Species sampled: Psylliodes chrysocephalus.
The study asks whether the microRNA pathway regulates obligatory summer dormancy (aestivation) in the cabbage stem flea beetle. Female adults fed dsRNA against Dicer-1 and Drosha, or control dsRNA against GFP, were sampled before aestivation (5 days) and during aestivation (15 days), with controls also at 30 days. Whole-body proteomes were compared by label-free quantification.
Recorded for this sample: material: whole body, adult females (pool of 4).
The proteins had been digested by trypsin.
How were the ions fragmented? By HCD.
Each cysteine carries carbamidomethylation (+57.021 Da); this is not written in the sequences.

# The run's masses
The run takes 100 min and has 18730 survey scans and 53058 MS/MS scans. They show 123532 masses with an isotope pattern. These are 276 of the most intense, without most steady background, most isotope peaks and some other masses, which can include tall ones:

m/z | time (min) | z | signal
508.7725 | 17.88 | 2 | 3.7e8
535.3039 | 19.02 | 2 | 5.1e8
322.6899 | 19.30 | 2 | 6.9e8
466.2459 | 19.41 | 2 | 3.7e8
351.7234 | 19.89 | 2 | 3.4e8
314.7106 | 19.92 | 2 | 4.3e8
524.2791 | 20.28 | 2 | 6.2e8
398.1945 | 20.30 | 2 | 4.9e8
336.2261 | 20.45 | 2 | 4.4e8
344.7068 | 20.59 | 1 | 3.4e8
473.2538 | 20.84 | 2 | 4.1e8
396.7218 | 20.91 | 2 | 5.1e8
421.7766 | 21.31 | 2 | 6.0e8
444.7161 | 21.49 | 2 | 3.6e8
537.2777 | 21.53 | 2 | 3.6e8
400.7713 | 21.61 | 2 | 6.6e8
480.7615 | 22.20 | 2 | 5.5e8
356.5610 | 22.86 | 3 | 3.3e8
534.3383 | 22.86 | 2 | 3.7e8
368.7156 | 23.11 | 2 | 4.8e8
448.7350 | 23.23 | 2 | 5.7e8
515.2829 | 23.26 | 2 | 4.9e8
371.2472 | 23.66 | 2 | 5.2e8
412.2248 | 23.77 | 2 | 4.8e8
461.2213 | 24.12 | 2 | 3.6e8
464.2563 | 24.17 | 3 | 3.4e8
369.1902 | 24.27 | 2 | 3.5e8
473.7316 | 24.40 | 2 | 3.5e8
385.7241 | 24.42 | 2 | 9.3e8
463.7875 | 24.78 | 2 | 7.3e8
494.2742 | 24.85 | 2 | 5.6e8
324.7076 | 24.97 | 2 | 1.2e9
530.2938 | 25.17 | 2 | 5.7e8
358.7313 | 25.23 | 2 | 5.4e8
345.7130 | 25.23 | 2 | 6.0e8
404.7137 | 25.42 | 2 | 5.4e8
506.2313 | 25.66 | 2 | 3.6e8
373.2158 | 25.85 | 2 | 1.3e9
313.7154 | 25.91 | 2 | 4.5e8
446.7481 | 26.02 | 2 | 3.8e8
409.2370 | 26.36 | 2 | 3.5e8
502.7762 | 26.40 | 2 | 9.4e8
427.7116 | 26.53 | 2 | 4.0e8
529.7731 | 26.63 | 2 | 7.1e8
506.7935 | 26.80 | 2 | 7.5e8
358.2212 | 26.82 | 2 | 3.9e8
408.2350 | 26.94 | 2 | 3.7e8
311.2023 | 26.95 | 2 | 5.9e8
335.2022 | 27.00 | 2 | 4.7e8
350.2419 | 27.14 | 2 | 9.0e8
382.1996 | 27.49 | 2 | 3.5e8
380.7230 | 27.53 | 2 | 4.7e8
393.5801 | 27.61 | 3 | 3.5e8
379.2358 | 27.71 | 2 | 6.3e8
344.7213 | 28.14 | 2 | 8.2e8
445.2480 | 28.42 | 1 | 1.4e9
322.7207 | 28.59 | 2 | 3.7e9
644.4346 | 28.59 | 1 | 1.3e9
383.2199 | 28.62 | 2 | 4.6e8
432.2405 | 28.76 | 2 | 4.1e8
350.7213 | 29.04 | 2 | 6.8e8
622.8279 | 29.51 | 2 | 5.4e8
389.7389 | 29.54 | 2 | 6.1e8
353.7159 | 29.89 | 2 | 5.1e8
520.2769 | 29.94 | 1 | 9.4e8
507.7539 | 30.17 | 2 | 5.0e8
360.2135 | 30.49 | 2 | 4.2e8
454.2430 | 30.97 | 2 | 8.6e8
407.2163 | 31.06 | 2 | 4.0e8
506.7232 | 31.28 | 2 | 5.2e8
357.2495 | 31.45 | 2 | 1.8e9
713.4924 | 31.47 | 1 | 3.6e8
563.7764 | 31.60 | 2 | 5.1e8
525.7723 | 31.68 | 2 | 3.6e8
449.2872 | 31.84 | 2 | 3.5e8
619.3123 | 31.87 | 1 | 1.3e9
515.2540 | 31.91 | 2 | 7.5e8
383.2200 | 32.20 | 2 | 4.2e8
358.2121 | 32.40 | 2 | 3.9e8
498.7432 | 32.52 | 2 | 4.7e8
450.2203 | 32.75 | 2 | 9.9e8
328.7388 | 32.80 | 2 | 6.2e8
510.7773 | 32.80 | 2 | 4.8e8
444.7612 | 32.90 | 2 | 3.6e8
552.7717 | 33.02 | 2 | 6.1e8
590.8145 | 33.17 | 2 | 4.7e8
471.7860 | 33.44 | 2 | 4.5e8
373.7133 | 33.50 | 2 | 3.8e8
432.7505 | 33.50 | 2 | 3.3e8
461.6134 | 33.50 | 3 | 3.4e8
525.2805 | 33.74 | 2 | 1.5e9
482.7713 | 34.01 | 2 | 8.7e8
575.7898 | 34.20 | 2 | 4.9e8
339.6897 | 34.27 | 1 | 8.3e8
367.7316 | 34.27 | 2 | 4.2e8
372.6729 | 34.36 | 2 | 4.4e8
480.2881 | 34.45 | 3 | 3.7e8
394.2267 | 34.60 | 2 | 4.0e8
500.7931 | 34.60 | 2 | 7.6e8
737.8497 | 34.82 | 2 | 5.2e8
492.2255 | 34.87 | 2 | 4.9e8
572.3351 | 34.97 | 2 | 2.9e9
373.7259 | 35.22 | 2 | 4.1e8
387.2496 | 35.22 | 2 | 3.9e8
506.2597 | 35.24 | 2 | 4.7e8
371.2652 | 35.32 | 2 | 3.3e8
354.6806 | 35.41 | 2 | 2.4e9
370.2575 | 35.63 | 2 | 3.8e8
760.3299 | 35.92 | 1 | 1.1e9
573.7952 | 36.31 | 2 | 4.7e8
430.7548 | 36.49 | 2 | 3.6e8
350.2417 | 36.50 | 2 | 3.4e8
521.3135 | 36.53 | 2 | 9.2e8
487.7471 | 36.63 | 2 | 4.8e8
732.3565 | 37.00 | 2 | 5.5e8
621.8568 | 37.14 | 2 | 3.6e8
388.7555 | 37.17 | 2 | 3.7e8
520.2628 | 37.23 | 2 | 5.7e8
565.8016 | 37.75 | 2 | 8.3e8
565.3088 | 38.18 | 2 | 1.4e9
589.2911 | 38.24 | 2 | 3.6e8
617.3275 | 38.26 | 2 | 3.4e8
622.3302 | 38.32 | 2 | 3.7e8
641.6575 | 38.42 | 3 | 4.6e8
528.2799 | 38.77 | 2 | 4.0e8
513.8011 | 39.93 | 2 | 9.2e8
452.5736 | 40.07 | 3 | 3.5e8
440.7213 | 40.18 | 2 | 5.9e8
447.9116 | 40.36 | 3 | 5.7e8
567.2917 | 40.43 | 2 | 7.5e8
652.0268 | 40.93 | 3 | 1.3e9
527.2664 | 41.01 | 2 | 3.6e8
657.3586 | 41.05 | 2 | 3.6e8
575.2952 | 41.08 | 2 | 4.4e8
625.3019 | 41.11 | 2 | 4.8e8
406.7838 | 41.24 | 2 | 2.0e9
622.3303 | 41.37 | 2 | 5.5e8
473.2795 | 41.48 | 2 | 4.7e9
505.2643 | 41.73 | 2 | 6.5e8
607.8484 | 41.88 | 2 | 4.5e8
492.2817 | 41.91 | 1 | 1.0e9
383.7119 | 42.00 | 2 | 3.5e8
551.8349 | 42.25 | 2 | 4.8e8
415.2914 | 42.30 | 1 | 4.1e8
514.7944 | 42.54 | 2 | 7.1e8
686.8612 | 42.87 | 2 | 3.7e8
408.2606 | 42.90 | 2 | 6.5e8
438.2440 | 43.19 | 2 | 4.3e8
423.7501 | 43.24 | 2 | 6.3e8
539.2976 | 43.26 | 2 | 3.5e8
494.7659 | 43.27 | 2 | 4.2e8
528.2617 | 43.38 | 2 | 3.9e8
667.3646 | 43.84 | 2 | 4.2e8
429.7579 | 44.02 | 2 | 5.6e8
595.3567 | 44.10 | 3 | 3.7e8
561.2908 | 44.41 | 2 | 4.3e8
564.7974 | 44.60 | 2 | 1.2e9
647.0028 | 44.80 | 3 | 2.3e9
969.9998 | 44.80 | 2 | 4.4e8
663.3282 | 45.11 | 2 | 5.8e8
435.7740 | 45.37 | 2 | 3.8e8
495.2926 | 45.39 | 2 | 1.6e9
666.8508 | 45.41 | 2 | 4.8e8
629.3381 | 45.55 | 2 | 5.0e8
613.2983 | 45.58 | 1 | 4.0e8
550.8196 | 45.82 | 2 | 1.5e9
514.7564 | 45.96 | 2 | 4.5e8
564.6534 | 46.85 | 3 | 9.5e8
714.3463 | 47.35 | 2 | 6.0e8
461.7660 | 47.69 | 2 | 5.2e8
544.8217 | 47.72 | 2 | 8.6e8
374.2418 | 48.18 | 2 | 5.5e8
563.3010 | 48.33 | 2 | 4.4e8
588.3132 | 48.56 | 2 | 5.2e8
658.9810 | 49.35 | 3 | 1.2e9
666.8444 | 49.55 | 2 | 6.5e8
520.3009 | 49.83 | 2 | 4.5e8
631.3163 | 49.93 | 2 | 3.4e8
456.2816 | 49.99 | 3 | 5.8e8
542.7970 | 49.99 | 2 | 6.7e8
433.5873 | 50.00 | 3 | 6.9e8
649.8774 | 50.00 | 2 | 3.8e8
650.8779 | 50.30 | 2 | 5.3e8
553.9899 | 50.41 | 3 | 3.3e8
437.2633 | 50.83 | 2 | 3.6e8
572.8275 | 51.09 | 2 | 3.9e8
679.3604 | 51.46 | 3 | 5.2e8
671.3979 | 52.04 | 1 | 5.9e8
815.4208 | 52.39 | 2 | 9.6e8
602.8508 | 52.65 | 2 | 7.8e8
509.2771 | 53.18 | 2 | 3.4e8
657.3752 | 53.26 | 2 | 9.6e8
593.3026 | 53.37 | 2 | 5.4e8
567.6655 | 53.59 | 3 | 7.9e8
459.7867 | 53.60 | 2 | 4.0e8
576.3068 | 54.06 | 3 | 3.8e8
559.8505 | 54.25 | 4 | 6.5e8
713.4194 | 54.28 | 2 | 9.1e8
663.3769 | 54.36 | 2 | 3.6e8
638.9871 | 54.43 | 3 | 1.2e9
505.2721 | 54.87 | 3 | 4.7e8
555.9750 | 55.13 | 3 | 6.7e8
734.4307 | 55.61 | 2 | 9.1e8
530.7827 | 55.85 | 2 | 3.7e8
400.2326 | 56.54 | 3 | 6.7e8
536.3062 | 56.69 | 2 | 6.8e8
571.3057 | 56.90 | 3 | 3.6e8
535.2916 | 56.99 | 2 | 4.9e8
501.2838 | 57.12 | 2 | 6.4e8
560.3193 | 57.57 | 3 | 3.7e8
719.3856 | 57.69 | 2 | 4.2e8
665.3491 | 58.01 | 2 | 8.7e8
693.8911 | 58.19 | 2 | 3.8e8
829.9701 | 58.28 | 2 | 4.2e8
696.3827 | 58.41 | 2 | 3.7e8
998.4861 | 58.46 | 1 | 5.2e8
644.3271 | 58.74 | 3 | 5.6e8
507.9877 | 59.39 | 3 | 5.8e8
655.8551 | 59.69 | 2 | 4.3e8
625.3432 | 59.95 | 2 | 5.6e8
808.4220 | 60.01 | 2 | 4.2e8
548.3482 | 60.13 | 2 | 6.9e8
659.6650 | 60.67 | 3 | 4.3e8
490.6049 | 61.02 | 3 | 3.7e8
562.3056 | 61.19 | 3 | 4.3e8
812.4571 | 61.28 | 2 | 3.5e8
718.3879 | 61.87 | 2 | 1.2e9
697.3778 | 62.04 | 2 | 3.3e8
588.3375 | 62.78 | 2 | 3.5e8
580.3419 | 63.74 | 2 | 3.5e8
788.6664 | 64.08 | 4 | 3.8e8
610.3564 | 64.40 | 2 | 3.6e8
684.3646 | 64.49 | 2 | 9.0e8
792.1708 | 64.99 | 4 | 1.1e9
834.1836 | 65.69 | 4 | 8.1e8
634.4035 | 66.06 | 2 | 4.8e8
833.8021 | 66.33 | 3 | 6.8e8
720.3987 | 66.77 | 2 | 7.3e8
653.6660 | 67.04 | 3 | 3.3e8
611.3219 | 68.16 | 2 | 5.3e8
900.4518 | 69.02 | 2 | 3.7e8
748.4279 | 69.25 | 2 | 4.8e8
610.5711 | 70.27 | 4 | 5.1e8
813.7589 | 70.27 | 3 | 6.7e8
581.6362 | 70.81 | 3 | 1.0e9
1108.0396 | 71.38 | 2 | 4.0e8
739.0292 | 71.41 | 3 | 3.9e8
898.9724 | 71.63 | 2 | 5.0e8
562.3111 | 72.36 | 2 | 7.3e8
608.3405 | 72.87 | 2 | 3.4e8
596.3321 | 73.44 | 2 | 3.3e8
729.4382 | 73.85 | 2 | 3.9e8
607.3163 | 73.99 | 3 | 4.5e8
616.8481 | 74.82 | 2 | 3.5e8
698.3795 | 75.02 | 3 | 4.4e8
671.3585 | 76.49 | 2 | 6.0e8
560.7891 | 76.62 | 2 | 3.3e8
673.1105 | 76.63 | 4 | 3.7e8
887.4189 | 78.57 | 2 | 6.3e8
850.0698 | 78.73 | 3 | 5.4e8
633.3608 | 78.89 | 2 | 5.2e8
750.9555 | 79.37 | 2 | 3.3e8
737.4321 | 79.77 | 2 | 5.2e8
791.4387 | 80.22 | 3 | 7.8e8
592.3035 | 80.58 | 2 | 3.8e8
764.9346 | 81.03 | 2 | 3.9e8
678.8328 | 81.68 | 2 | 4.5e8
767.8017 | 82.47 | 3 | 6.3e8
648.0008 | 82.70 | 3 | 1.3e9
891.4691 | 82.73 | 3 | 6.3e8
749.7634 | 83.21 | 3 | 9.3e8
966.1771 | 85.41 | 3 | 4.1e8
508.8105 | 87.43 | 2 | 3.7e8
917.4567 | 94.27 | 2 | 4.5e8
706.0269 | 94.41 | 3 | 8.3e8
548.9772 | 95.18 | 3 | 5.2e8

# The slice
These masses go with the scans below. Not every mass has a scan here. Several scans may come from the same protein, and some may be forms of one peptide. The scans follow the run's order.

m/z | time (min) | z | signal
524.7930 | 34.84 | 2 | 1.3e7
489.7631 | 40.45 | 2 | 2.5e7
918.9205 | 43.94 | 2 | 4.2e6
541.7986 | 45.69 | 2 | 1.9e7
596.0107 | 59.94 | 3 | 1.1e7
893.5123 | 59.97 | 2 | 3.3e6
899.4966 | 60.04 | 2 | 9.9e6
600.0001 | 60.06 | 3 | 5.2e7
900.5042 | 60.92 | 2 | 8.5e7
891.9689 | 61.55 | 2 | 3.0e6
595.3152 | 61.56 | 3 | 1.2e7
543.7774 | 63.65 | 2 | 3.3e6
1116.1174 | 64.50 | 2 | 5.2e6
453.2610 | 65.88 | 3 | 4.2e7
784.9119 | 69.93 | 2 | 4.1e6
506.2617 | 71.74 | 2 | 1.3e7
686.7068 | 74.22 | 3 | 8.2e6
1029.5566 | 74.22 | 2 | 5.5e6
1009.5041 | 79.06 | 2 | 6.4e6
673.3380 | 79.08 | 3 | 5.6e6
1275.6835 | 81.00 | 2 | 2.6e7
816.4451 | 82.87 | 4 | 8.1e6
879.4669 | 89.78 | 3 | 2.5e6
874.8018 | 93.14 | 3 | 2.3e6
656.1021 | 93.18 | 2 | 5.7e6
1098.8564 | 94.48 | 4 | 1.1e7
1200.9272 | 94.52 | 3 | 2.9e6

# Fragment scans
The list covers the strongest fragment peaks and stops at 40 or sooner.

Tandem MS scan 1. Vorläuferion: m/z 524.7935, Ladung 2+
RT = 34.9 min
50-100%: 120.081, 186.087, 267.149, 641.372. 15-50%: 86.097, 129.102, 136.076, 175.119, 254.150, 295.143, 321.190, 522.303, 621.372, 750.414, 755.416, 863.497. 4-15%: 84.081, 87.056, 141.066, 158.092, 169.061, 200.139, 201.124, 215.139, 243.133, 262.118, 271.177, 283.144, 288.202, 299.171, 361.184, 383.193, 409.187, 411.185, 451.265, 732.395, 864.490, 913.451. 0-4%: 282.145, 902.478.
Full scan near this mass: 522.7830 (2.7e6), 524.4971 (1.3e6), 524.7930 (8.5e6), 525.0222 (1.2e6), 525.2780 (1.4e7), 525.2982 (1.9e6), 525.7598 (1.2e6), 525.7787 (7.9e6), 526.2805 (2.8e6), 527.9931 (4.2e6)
Ion assignments: 86.097 immonium L/I, 87.056 immonium N, 136.076 immonium Y, 158.092 a2, 169.061 b2-NH3, 175.119 y1, 186.087 b2, 215.139 internal IE-CO, 243.133 internal IE, 271.177 a3, 282.145 b3-NH3, 288.202 y2, 299.171 b3, 411.185 b4-NH3, 451.265 y3, 522.303 y4, 621.372 y5, 750.414 y6, 863.497 y7
Top hit: ANIEVAYLR
Chance of being right: 0.99
Probable co-eluting peptide: FFNPQQLR/2 at m/z 525.28, with 295.143 b2, 409.187 b3, 641.372 y5, 755.416 y6, 902.478 y7

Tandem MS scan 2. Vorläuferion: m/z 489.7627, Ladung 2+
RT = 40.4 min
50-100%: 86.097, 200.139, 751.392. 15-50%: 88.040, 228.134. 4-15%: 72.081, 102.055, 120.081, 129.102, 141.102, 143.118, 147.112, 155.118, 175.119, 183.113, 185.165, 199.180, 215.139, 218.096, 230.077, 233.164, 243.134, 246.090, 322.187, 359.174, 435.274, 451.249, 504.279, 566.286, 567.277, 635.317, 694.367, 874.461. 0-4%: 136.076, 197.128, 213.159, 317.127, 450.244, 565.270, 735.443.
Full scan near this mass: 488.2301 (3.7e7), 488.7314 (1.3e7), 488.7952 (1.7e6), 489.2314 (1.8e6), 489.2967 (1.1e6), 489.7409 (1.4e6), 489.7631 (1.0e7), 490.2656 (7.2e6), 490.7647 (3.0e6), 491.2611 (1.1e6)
Ion assignments: 86.097 immonium L/I, 120.081 immonium F, 175.119 y1, 200.139 a2, 228.134 b2, 317.127 internal GQM, 322.187 y2, 435.274 y3, 694.367 y5, 751.392 y6
Top hit: NIGQMIFR
Chance of being right: 0.98

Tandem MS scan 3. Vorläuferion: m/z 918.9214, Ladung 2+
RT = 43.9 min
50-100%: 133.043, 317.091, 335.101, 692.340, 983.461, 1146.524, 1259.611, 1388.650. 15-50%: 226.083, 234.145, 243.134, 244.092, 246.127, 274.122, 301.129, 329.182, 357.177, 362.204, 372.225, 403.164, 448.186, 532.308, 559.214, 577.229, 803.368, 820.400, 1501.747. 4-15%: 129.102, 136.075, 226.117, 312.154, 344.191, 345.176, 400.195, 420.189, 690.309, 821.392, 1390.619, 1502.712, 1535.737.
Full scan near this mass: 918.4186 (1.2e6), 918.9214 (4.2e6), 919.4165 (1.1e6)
Ion assignments: 129.102 y1-H2O, 133.043 immonium C(cam), 136.075 immonium Y, 234.145 y2, 243.134 internal IE, 246.127 internal CI-CO, 274.122 internal CI, 317.091 b3-H2O, 329.182 internal LQS, 335.101 b3, 344.191 y3-H2O, 345.176 y3-NH3, 362.204 y3, 403.164 internal CIE, 420.189 a4, 448.186 b4, 532.308 y5, 559.214 b5-H2O, 577.229 b5, 690.309 b6, 692.340 y6, 803.368 y7-NH3, 820.400 y7, 983.461 y8, 1146.524 y9, 1259.611 y10, 1388.650 y11, 1501.747 y12
Top hit: SSCIELYYQCGLQSK isolated at M+1
Chance of being right: 0.99

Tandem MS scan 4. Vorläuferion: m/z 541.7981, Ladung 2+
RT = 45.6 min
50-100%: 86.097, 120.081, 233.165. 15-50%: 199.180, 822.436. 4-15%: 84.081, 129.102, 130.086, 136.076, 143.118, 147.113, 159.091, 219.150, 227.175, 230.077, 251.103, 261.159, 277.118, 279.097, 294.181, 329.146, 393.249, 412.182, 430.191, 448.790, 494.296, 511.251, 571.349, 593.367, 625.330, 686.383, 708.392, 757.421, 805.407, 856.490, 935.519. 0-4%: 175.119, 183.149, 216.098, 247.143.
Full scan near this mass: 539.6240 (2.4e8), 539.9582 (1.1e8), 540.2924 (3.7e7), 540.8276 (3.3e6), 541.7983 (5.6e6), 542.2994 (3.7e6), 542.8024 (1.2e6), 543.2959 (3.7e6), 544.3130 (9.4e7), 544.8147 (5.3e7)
Ion assignments: 84.081 immonium K-NH3, 86.097 immonium L/I, 120.081 immonium F, 129.102 y1-H2O, 130.086 y1-NH3, 147.113 y1, 219.150 internal VF-CO, 230.077 internal ND, 233.165 a2, 247.143 internal VF, 261.159 b2, 294.181 y2, 329.146 internal NDV, 393.249 y3, 430.191 internal NDVT, 494.296 y4, 593.367 y5, 708.392 y6, 805.407 y7-NH3, 822.436 y7, 935.519 y8
Top hit: FINDVTVFK
Chance of being right: 0.99

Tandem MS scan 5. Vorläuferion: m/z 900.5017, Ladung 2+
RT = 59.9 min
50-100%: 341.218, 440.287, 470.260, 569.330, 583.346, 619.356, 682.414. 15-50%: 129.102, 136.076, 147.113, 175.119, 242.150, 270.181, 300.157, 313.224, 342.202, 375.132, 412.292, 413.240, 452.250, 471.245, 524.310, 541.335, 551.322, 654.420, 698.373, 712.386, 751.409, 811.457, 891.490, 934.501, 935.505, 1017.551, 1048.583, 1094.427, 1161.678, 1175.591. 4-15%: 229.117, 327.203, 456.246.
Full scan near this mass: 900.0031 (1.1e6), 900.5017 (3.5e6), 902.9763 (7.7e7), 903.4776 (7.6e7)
Ion assignments: 129.102 y1-H2O, 147.113 y1, 452.250 b9-H2O++, 751.409 b7, 934.501 y9, 935.505 y9 isotope, 1017.551 b10-H2O
Top hit: TALNTHLIGNAIGDFIK isolated at M+2
Chance of being right: 0.50

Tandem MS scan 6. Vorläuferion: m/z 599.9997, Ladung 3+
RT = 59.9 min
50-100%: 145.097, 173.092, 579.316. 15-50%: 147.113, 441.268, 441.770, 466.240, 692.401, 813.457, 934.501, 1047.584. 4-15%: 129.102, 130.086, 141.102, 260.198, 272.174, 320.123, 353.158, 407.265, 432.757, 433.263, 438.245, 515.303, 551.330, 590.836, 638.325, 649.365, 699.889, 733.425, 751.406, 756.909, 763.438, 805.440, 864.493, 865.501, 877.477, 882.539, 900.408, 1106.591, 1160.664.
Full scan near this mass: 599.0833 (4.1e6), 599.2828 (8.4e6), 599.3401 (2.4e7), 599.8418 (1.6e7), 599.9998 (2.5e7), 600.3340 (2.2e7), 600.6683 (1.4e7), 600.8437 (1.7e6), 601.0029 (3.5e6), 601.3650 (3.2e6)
Ion assignments: 129.102 y1-H2O, 130.086 y1-NH3, 145.097 a2, 147.113 y1, 173.092 b2, 260.198 y2, 320.123 internal GDF, 353.158 internal NTH, 407.265 y3, 432.757 b8++, 466.240 internal LNTH, 579.316 y5, 638.325 b6, 649.365 y12++, 692.401 y6, 699.889 y13++, 751.406 b7, 756.909 y14++, 763.438 y7, 813.457 y15++, 864.493 b8, 865.501 b8 isotope, 877.477 y8, 934.501 y9, 1047.584 y10, 1106.591 b11, 1160.664 y11
Top hit: TALNTHLIGNAIGDFIK
Chance of being right: 0.99

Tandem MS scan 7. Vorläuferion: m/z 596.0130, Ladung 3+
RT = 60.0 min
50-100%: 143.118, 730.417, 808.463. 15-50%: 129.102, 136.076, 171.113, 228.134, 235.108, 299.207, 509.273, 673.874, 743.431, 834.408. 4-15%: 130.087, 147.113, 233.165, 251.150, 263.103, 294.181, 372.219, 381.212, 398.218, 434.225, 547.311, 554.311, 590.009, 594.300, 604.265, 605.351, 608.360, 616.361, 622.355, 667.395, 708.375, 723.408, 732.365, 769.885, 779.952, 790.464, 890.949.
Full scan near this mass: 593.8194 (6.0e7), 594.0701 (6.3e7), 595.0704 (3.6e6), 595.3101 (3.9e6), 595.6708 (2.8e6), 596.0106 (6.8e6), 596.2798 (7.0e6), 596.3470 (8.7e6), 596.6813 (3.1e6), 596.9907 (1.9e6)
Ion assignments: 129.102 y1-H2O, 130.087 y1-NH3, 143.118 a2, 147.113 y1, 171.113 b2, 228.134 b3, 235.108 internal SF, 294.181 y2, 381.212 y3, 509.273 y5, 590.009 prec-H2O+++, 616.361 y12++, 622.355 y6, 673.874 y13++, 723.408 y7, 730.417 y14++, 779.952 y15++, 790.464 b8-H2O, 808.463 b8
Top hit: GLGVLDRPLAATIGASFK
Chance of being right: 0.99

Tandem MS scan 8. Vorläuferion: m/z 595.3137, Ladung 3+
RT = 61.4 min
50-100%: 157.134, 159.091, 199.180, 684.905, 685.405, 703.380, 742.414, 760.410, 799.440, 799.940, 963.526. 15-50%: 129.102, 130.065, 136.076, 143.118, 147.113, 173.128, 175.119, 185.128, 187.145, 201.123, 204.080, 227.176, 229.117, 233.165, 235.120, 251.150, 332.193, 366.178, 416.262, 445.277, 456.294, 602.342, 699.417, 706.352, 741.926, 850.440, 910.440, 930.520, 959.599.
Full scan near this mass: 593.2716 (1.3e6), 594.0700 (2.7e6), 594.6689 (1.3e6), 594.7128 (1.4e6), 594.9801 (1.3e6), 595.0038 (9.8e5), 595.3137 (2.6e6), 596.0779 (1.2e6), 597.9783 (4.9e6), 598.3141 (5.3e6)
Ion assignments: 159.091 immonium W, 175.119 y1, 251.150 b2, 366.178 b3, 416.262 y3, 602.342 y4, 760.410 y6, 910.440 b8, 930.520 y8
Top hit: LHDLTWSGLGTWQLR isolated at M+1
Chance of being right: 0.99

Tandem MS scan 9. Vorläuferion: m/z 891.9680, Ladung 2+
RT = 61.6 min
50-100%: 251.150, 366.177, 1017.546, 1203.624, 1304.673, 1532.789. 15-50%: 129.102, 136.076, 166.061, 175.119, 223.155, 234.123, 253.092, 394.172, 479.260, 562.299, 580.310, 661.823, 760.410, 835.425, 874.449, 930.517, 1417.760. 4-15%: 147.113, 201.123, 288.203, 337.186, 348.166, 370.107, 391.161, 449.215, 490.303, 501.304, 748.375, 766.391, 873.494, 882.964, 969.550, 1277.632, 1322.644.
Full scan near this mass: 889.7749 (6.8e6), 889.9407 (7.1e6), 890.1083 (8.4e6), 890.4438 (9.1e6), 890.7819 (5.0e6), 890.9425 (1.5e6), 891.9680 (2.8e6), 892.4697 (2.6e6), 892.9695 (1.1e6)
Ion assignments: 175.119 y1, 223.155 a2, 251.150 b2, 253.092 internal HD, 288.203 y2, 348.166 b3-H2O, 366.177 b3, 479.260 b4, 562.299 b5-H2O, 580.310 b5, 748.375 b13++, 760.410 y6, 766.391 b6, 835.425 y14++, 873.494 y7, 882.964 prec-H2O++, 930.517 y8, 1017.546 y9, 1203.624 y10, 1304.673 y11, 1417.760 y12, 1532.789 y13
Top hit: LHDLTWSGLGTWQLR
Chance of being right: 0.99

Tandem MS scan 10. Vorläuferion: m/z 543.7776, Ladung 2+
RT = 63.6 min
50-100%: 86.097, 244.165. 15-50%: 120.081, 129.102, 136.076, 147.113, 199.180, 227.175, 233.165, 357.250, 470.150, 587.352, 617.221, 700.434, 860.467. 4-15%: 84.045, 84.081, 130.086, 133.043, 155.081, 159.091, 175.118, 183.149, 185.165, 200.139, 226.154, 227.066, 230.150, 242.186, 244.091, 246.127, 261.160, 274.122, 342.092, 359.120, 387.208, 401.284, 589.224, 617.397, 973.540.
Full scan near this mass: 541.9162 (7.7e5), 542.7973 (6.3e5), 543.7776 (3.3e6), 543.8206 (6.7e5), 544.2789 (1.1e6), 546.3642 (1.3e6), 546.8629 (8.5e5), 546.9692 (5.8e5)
Ion assignments: 84.045 a1, 84.081 immonium K-NH3, 86.097 immonium L/I, 120.081 immonium F, 129.102 y1-H2O, 130.086 y1-NH3, 147.113 y1, 226.154 y2-H2O, 227.066 b2, 233.165 internal FL-CO, 244.091 internal DQ, 244.165 y2, 261.160 internal FL, 342.092 b3, 357.250 y3, 359.120 internal DDQ, 470.150 b4, 589.224 a5, 617.221 b5, 617.397 y5
Top hit: (pyro)-QDDQFLLPK
Chance of being right: 0.99
Probable co-eluting peptide: ILCLADIIR/2 at m/z 543.82, with 175.118 y1, 227.175 b2, 387.208 b3, 401.284 y3, 587.352 y5, 700.434 y6, 860.467 y7

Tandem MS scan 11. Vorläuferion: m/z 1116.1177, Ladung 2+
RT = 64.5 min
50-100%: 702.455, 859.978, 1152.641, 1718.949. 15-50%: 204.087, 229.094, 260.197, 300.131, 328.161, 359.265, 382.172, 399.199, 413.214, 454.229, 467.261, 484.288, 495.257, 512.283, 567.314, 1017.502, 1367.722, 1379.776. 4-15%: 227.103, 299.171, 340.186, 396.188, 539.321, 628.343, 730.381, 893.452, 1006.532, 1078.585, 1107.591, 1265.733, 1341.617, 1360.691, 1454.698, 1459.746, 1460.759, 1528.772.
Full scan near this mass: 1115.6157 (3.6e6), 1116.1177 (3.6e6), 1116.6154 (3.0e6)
Ion assignments: 227.103 internal PE, 229.094 internal NGG, 260.197 y2, 299.171 b3, 328.161 internal NGGV, 340.186 internal PEL, 359.265 y3, 396.188 b5-NH3, 413.214 b5, 454.229 internal PELN, 484.288 a6, 495.257 b6-NH3, 512.283 b6, 567.314 internal PELNI, 702.455 y6, 859.978 y15++, 1078.585 b11, 1152.641 y10, 1265.733 y11, 1379.776 y12, 1528.772 b15, 1718.949 y15
Top hit: AINGGVPELNIPTHDPFVVIK isolated at M+1
Chance of being right: 0.90

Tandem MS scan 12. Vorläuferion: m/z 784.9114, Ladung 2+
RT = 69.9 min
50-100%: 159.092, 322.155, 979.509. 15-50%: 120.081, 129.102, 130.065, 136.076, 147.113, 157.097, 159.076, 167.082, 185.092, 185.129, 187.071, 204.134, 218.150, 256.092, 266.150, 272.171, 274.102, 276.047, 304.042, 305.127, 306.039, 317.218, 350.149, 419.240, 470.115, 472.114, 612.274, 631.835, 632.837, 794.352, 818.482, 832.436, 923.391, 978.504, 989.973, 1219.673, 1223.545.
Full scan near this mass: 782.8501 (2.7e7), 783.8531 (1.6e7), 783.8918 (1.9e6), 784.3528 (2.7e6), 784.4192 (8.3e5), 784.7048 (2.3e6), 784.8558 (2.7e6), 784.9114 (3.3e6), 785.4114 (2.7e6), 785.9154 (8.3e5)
Ion assignments: 129.102 y1-H2O, 136.076 immonium Y, 147.113 y1, 159.092 immonium W, 204.134 y2, 317.218 y3, 322.155 a2, 350.149 b2, 818.482 y8, 1219.673 y12
Top hit: WYSSNIMSLAVLGK
Chance of being right: 0.90

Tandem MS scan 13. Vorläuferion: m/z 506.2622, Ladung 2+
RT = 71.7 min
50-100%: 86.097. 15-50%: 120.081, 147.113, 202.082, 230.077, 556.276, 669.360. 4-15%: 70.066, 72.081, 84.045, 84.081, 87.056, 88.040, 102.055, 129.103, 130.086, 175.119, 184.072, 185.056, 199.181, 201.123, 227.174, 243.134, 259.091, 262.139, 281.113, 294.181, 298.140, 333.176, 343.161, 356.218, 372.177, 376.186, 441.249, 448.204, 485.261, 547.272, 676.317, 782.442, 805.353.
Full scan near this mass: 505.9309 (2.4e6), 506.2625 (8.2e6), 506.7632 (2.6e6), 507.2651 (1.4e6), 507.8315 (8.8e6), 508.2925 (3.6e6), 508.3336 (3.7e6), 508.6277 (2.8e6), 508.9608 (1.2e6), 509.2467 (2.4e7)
Ion assignments: 84.081 immonium K-NH3, 86.097 immonium L/I, 87.056 a1, 88.040 immonium D, 120.081 immonium F, 129.103 y1-H2O, 130.086 y1-NH3, 147.113 y1, 199.181 internal IL-CO, 202.082 a2, 227.174 internal IL, 230.077 b2, 294.181 y2, 343.161 b3, 376.186 internal LDF, 441.249 y3, 556.276 y4, 669.360 y5, 782.442 y6
Top hit: NDILDFFK
Chance of being right: 0.99

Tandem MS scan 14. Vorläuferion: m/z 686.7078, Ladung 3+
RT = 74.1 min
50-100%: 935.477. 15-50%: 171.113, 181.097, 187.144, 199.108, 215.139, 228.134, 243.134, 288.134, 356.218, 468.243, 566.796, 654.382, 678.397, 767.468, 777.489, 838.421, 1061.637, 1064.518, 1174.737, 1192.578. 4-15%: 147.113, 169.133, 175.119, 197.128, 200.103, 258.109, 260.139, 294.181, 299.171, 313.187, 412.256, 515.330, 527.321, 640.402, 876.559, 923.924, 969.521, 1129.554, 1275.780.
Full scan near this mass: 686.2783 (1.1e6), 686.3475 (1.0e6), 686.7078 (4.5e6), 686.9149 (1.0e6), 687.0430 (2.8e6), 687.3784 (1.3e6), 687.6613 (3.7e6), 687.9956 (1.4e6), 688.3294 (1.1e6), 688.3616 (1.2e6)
Ion assignments: 171.113 internal VA, 175.119 y1, 200.103 internal AQ, 215.139 a2, 228.134 internal VQ, 243.134 b2, 258.109 internal QE, 299.171 internal VAQ, 313.187 internal AQI, 356.218 b3, 412.256 internal LVAQ, 468.243 y7++, 515.330 y4, 654.382 b6, 678.397 y5, 767.468 b7, 838.421 y6, 935.477 y7, 1064.518 y8, 1192.578 y9
Top hit: LELVAQIVQEPCYNILR
Chance of being right: 0.99

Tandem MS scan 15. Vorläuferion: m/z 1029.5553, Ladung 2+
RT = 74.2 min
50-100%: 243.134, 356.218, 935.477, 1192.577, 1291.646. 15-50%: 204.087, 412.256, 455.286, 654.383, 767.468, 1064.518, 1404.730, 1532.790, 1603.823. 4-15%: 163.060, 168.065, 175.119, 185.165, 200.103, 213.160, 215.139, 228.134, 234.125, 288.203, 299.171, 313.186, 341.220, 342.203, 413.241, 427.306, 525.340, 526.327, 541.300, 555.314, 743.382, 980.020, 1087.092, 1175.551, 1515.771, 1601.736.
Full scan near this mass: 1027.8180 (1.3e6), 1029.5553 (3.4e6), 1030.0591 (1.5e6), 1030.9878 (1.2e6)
Same neutral mass as scan 14, in a different charge state and at about the same time. Shared peaks include that scan's b2, b3, b6, b7, y1, y7, y8 and y9.
Ion assignments: 175.119 y1, 185.165 internal LV-CO, 200.103 internal AQ, 213.160 internal LV, 215.139 a2, 228.134 internal VQ, 243.134 b2, 288.203 y2, 299.171 internal VAQ, 313.186 internal AQI, 341.220 internal QIV, 342.203 internal ELV, 356.218 b3, 412.256 internal LVAQ, 413.241 internal ELVA, 455.286 b4, 526.327 b5, 654.383 b6, 767.468 b7, 935.477 y7, 1064.518 y8, 1175.551 y9-NH3, 1192.577 y9, 1291.646 y10, 1404.730 y11, 1515.771 y12-NH3, 1532.790 y12, 1603.823 y13
Top hit: LELVAQIVQEPCYNILR
Chance of being right: 0.99

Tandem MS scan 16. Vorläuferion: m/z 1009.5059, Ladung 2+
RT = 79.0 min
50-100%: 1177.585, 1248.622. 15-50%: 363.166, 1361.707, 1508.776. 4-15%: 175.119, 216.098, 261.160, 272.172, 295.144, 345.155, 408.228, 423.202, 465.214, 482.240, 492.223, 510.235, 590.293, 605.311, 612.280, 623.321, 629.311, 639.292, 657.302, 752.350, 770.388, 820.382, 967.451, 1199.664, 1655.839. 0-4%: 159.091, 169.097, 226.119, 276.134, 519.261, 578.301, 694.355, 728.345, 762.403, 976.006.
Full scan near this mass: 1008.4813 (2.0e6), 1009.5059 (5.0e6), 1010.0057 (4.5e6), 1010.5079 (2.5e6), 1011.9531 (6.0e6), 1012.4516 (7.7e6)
Ion assignments: 169.097 internal AP, 175.119 y1, 216.098 internal SQ, 261.160 internal FI, 276.134 internal QF, 295.144 internal FF, 345.155 b3-H2O, 363.166 b3, 408.228 internal FFI, 423.202 internal QFF, 482.240 a4, 492.223 b4-H2O, 510.235 b4, 590.293 y5, 629.311 a5, 639.292 b5-H2O, 657.302 b5, 770.388 b6, 820.382 y7, 967.451 y8, 1177.585 y10, 1248.622 y11, 1361.707 y12, 1508.776 y13, 1655.839 y14
Top hit: FSQFFIAPLFTENATER
Chance of being right: 0.99

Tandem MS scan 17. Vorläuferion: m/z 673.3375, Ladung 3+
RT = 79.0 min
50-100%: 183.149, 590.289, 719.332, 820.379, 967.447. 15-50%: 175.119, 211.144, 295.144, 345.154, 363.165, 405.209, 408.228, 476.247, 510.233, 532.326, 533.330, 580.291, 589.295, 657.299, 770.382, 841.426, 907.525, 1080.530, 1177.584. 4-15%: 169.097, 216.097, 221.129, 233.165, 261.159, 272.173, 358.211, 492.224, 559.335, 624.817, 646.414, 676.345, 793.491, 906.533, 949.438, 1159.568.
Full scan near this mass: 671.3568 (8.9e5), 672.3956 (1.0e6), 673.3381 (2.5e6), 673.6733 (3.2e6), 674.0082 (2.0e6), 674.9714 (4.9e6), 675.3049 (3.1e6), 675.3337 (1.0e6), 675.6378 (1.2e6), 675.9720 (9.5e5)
Same neutral mass as scan 16, at another charge and at about the same time. Recurring here: scan 16's b4, b5, b6, y1, y5, y7, y8 and y10.
Ion assignments: 169.097 internal AP, 175.119 y1, 183.149 internal PL-CO, 211.144 internal PL, 216.097 internal SQ, 233.165 internal FI-CO, 261.159 internal FI, 295.144 internal FF, 345.154 b3-H2O, 358.211 internal PLF, 363.165 b3, 405.209 y3, 408.228 internal FFI, 476.247 y4, 492.224 b4-H2O, 510.233 b4, 580.291 y10-H2O++, 589.295 y10++, 590.289 y5, 624.817 y11++, 657.299 b5, 719.332 y6, 770.382 b6, 820.379 y7, 841.426 b7, 949.438 y8-H2O, 967.447 y8, 1080.530 y9, 1159.568 y10-H2O, 1177.584 y10
Top hit: FSQFFIAPLFTENATER
Chance of being right: 0.99

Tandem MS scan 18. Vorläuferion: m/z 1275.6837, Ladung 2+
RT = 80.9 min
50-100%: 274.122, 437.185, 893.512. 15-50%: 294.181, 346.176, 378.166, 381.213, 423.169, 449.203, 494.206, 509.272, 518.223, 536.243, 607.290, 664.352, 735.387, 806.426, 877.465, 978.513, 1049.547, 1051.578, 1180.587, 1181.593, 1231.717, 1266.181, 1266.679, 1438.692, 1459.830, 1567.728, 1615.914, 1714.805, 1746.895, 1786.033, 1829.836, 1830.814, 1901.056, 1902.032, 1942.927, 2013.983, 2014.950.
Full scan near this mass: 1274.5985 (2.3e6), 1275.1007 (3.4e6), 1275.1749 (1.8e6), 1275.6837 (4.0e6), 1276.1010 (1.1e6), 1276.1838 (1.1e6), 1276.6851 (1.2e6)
Ion assignments: 294.181 y2, 378.166 b3, 381.213 y3, 449.203 b4, 509.272 y5, 518.223 b5-H2O, 893.512 y18++, 1231.717 y12, 1266.181 prec-H2O++, 1266.679 prec-NH3++, 1459.830 y14, 1615.914 y16, 1786.033 y18, 1901.056 y19
Top hit: DVYASIDGLGVLDRPLAATIGASFK isolated at M+1
Chance of being right: 0.99

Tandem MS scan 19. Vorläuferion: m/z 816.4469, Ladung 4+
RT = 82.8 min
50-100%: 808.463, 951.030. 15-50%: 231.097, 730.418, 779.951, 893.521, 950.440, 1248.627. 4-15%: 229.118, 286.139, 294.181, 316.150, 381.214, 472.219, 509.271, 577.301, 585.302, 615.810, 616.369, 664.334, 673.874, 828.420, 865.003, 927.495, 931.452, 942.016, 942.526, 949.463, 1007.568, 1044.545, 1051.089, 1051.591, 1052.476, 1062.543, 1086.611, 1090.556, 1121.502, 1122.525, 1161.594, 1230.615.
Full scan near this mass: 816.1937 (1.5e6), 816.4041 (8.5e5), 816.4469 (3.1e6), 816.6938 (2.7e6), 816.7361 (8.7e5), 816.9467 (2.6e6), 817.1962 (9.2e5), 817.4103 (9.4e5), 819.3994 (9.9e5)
Ion assignments: 229.118 b2, 286.139 internal IDG, 294.181 y2, 316.150 internal SID, 381.214 y3, 472.219 b4, 509.271 y5, 585.302 b5, 615.810 b11-H2O++, 673.874 y13++, 730.418 y14++, 779.951 y15++, 808.463 y16++, 828.420 b7, 865.003 y17++, 893.521 y18++, 927.495 b8, 942.016 y19-H2O++, 942.526 y19-H2O++ isotope, 951.030 y19++, 1007.568 y20++, 1051.089 y21++, 1051.591 y21++ isotope, 1086.611 y22++, 1090.556 b9, 1161.594 b10, 1230.615 b11-H2O, 1248.627 b11
Top hit: IDWGIKDVYASIDGLGVLDRPLAATIGASFK isolated at M+1
Chance of being right: 0.99

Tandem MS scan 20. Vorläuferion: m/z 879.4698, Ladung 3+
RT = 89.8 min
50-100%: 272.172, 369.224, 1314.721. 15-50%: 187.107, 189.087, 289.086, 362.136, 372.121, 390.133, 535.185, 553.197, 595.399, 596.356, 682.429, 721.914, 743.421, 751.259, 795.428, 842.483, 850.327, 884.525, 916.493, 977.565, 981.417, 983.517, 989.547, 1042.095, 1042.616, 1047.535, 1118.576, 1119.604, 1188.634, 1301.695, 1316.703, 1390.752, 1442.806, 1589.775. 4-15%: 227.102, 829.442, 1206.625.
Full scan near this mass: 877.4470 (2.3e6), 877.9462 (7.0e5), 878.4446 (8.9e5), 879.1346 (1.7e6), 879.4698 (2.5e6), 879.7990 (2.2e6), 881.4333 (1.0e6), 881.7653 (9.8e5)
Ion assignments: 272.172 y2, 595.399 y5, 682.429 y6, 795.428 b15++, 916.493 y8, 1047.535 y9, 1118.576 y10, 1119.604 b10, 1188.634 b11-H2O, 1206.625 b11, 1301.695 b12-H2O, 1390.752 b13
Top hit: ALELVHIVEDSLAQAMSM(ox)SPLLPR
Chance of being right: 0.90

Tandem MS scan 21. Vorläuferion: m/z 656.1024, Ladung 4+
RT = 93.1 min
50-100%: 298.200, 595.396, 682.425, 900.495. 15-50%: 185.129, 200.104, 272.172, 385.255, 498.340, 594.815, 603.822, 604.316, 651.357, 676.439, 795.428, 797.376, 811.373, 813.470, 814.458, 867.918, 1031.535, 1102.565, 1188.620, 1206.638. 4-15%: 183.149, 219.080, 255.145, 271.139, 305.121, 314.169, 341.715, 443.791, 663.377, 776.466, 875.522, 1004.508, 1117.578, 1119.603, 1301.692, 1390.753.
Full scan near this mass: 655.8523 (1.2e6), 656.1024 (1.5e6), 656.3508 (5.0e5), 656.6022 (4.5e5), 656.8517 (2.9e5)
Ion assignments: 185.129 b2, 200.104 internal AQ, 219.080 internal MS, 255.145 y2-NH3, 271.139 internal AQA, 272.172 y2, 298.200 y5++, 314.169 b3, 341.715 y6++, 385.255 y3, 498.340 y4, 594.815 b11-H2O++, 595.396 y5, 603.822 b11++, 651.357 prec-H2O++++, 663.377 b6, 682.425 y6, 776.466 b7, 795.428 b15++, 813.470 y7, 875.522 b8, 900.495 y8, 1004.508 b19-H2O++, 1031.535 y9, 1102.565 y10, 1119.603 b10, 1188.620 b11-H2O, 1206.638 b11, 1390.753 b13
Top hit: ALELVHIVEDSLAQAMSMSPLLPR isolated at M+1
Chance of being right: 0.99

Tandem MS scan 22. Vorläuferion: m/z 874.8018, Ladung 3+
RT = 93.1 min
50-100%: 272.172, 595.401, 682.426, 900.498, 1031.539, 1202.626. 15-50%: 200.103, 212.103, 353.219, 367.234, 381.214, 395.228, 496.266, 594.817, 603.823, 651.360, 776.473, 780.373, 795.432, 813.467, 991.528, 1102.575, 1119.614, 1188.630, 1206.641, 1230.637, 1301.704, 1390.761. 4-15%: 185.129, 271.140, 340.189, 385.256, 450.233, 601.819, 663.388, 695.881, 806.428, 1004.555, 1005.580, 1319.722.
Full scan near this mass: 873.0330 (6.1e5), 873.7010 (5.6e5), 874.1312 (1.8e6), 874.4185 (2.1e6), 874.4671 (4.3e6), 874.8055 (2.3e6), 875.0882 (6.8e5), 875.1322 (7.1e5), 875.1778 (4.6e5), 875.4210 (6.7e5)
Ion assignments: 185.129 b2, 200.103 internal AQ, 271.140 internal AQA, 272.172 y2, 385.256 y3, 594.817 b11-H2O++, 603.823 b11++, 651.360 b12-H2O++, 663.388 b6, 682.426 y6, 695.881 b13++, 776.473 b7, 795.432 b15++, 813.467 y7, 900.498 y8, 1031.539 y9, 1102.575 y10, 1119.614 b10, 1188.630 b11-H2O, 1206.641 b11, 1230.637 y11, 1301.704 b12-H2O, 1319.722 b12, 1390.761 b13
Top hit: ALELVHIVEDSLAQAMSMSPLLPR isolated at M+2
Chance of being right: 0.99

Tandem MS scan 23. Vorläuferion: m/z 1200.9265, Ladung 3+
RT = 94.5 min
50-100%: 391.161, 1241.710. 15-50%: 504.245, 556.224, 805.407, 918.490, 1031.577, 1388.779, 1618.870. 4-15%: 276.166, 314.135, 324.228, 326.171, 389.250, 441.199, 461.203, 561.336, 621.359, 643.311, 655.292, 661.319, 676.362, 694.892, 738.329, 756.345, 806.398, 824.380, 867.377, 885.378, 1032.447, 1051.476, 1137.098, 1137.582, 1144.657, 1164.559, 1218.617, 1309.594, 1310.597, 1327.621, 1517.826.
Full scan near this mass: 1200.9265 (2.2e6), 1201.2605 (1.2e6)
Ion assignments: 276.166 y2, 314.135 internal PTD, 324.228 internal PII, 326.171 internal PID, 389.250 y3, 391.161 b3, 441.199 internal PIDD, 461.203 internal PTDF, 504.245 b4, 556.224 internal PIDDD, 561.336 y5, 621.359 y11++, 655.292 internal PIDDDV, 661.319 internal PTDFSL, 676.362 y6, 694.892 y12++, 805.407 y7, 918.490 y8, 1031.577 y9, 1051.476 b9, 1144.657 y10, 1164.559 b10, 1218.617 y21++, 1241.710 y11, 1310.597 b11-NH3, 1327.621 b11, 1388.779 y12, 1517.826 y13, 1618.870 y14
Top hit: NEFIPTDFSLYPIDDDVTEFPIIIEDTALTR isolated at M+1
Chance of being right: 0.99

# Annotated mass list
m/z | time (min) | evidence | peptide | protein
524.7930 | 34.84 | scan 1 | ANIEVAYLR | Insulin-degrading enzyme (A0A9P0CLR2)
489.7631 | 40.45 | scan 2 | NIGQMIFR | Insulin-degrading enzyme (A0A9P0CLR2)
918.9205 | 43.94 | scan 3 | SSCIELYYQCGLQSK isolated at M+1 | Insulin-degrading enzyme (A0A9P0CLR2)
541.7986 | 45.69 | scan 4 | FINDVTVFK | Insulin-degrading enzyme (A0A9P0CLR2)
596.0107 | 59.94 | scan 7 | GLGVLDRPLAATIGASFK | Uncharacterized protein (A0A9P0G995)
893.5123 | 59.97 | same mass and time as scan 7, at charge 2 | GLGVLDRPLAATIGASFK | Uncharacterized protein (A0A9P0G995)
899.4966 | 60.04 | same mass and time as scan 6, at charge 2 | TALNTHLIGNAIGDFIK | Uncharacterized protein (A0A9P0G995)
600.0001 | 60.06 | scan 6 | TALNTHLIGNAIGDFIK | Uncharacterized protein (A0A9P0G995)
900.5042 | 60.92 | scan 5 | TALNTHLIGNAIGDFIK isolated at M+2 (only a guess) | Uncharacterized protein (A0A9P0G995), if the peptide is right
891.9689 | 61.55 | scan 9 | LHDLTWSGLGTWQLR | Uncharacterized protein (A0A9P0G995)
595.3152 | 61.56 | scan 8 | LHDLTWSGLGTWQLR isolated at M+1 | Uncharacterized protein (A0A9P0G995)
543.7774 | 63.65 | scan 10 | (pyro)-QDDQFLLPK | Insulin-degrading enzyme (A0A9P0CLR2)
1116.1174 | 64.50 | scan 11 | AINGGVPELNIPTHDPFVVIK isolated at M+1 | Uncharacterized protein (A0A9P0G995)
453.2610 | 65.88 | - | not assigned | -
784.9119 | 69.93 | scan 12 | WYSSNIMSLAVLGK | Insulin-degrading enzyme (A0A9P0CLR2)
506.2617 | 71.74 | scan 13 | NDILDFFK | Insulin-degrading enzyme (A0A9P0CLR2)
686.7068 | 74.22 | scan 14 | LELVAQIVQEPCYNILR | Insulin-degrading enzyme (A0A9P0CLR2)
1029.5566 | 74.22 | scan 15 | LELVAQIVQEPCYNILR | Insulin-degrading enzyme (A0A9P0CLR2)
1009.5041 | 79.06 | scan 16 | FSQFFIAPLFTENATER | Insulin-degrading enzyme (A0A9P0CLR2)
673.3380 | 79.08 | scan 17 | FSQFFIAPLFTENATER | Insulin-degrading enzyme (A0A9P0CLR2)
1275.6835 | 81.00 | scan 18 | DVYASIDGLGVLDRPLAATIGASFK isolated at M+1 | Uncharacterized protein (A0A9P0G995)
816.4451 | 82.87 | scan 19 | IDWGIKDVYASIDGLGVLDRPLAATIGASFK isolated at M+1 | Uncharacterized protein (A0A9P0G995)
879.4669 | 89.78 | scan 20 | ALELVHIVEDSLAQAMSM(ox)SPLLPR | Insulin-degrading enzyme (A0A9P0CLR2)
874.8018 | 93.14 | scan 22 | ALELVHIVEDSLAQAMSMSPLLPR isolated at M+2 | Insulin-degrading enzyme (A0A9P0CLR2)
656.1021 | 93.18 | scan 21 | ALELVHIVEDSLAQAMSMSPLLPR isolated at M+1 | Insulin-degrading enzyme (A0A9P0CLR2)
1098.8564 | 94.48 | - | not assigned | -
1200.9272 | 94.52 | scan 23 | NEFIPTDFSLYPIDDDVTEFPIIIEDTALTR isolated at M+1 | Insulin-degrading enzyme (A0A9P0CLR2)

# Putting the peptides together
- Scans 1, 2, 3, 4, 10, 12, 13, 14, 15, 16, 17, 20, 21, 22 and 23: 11 peptides of Insulin-degrading enzyme (PSYICH_LOCUS4806, A0A9P0CLR2). These scans cover residues 171-187, 254-267, 422-429, 534-564, 569-577, 744-767, 794-808, 814-830, 927-935, 940-947 and 989-997 of its 1021 residues.
- Scans 6, 7, 8, 9, 11, 18 and 19: 6 peptides of Uncharacterized protein (PSYICH_LOCUS2671, A0A9P0G995). These scans cover residues 34-54, 73-87 and 164-211 of its 241 residues. Scan 5 may belong here too.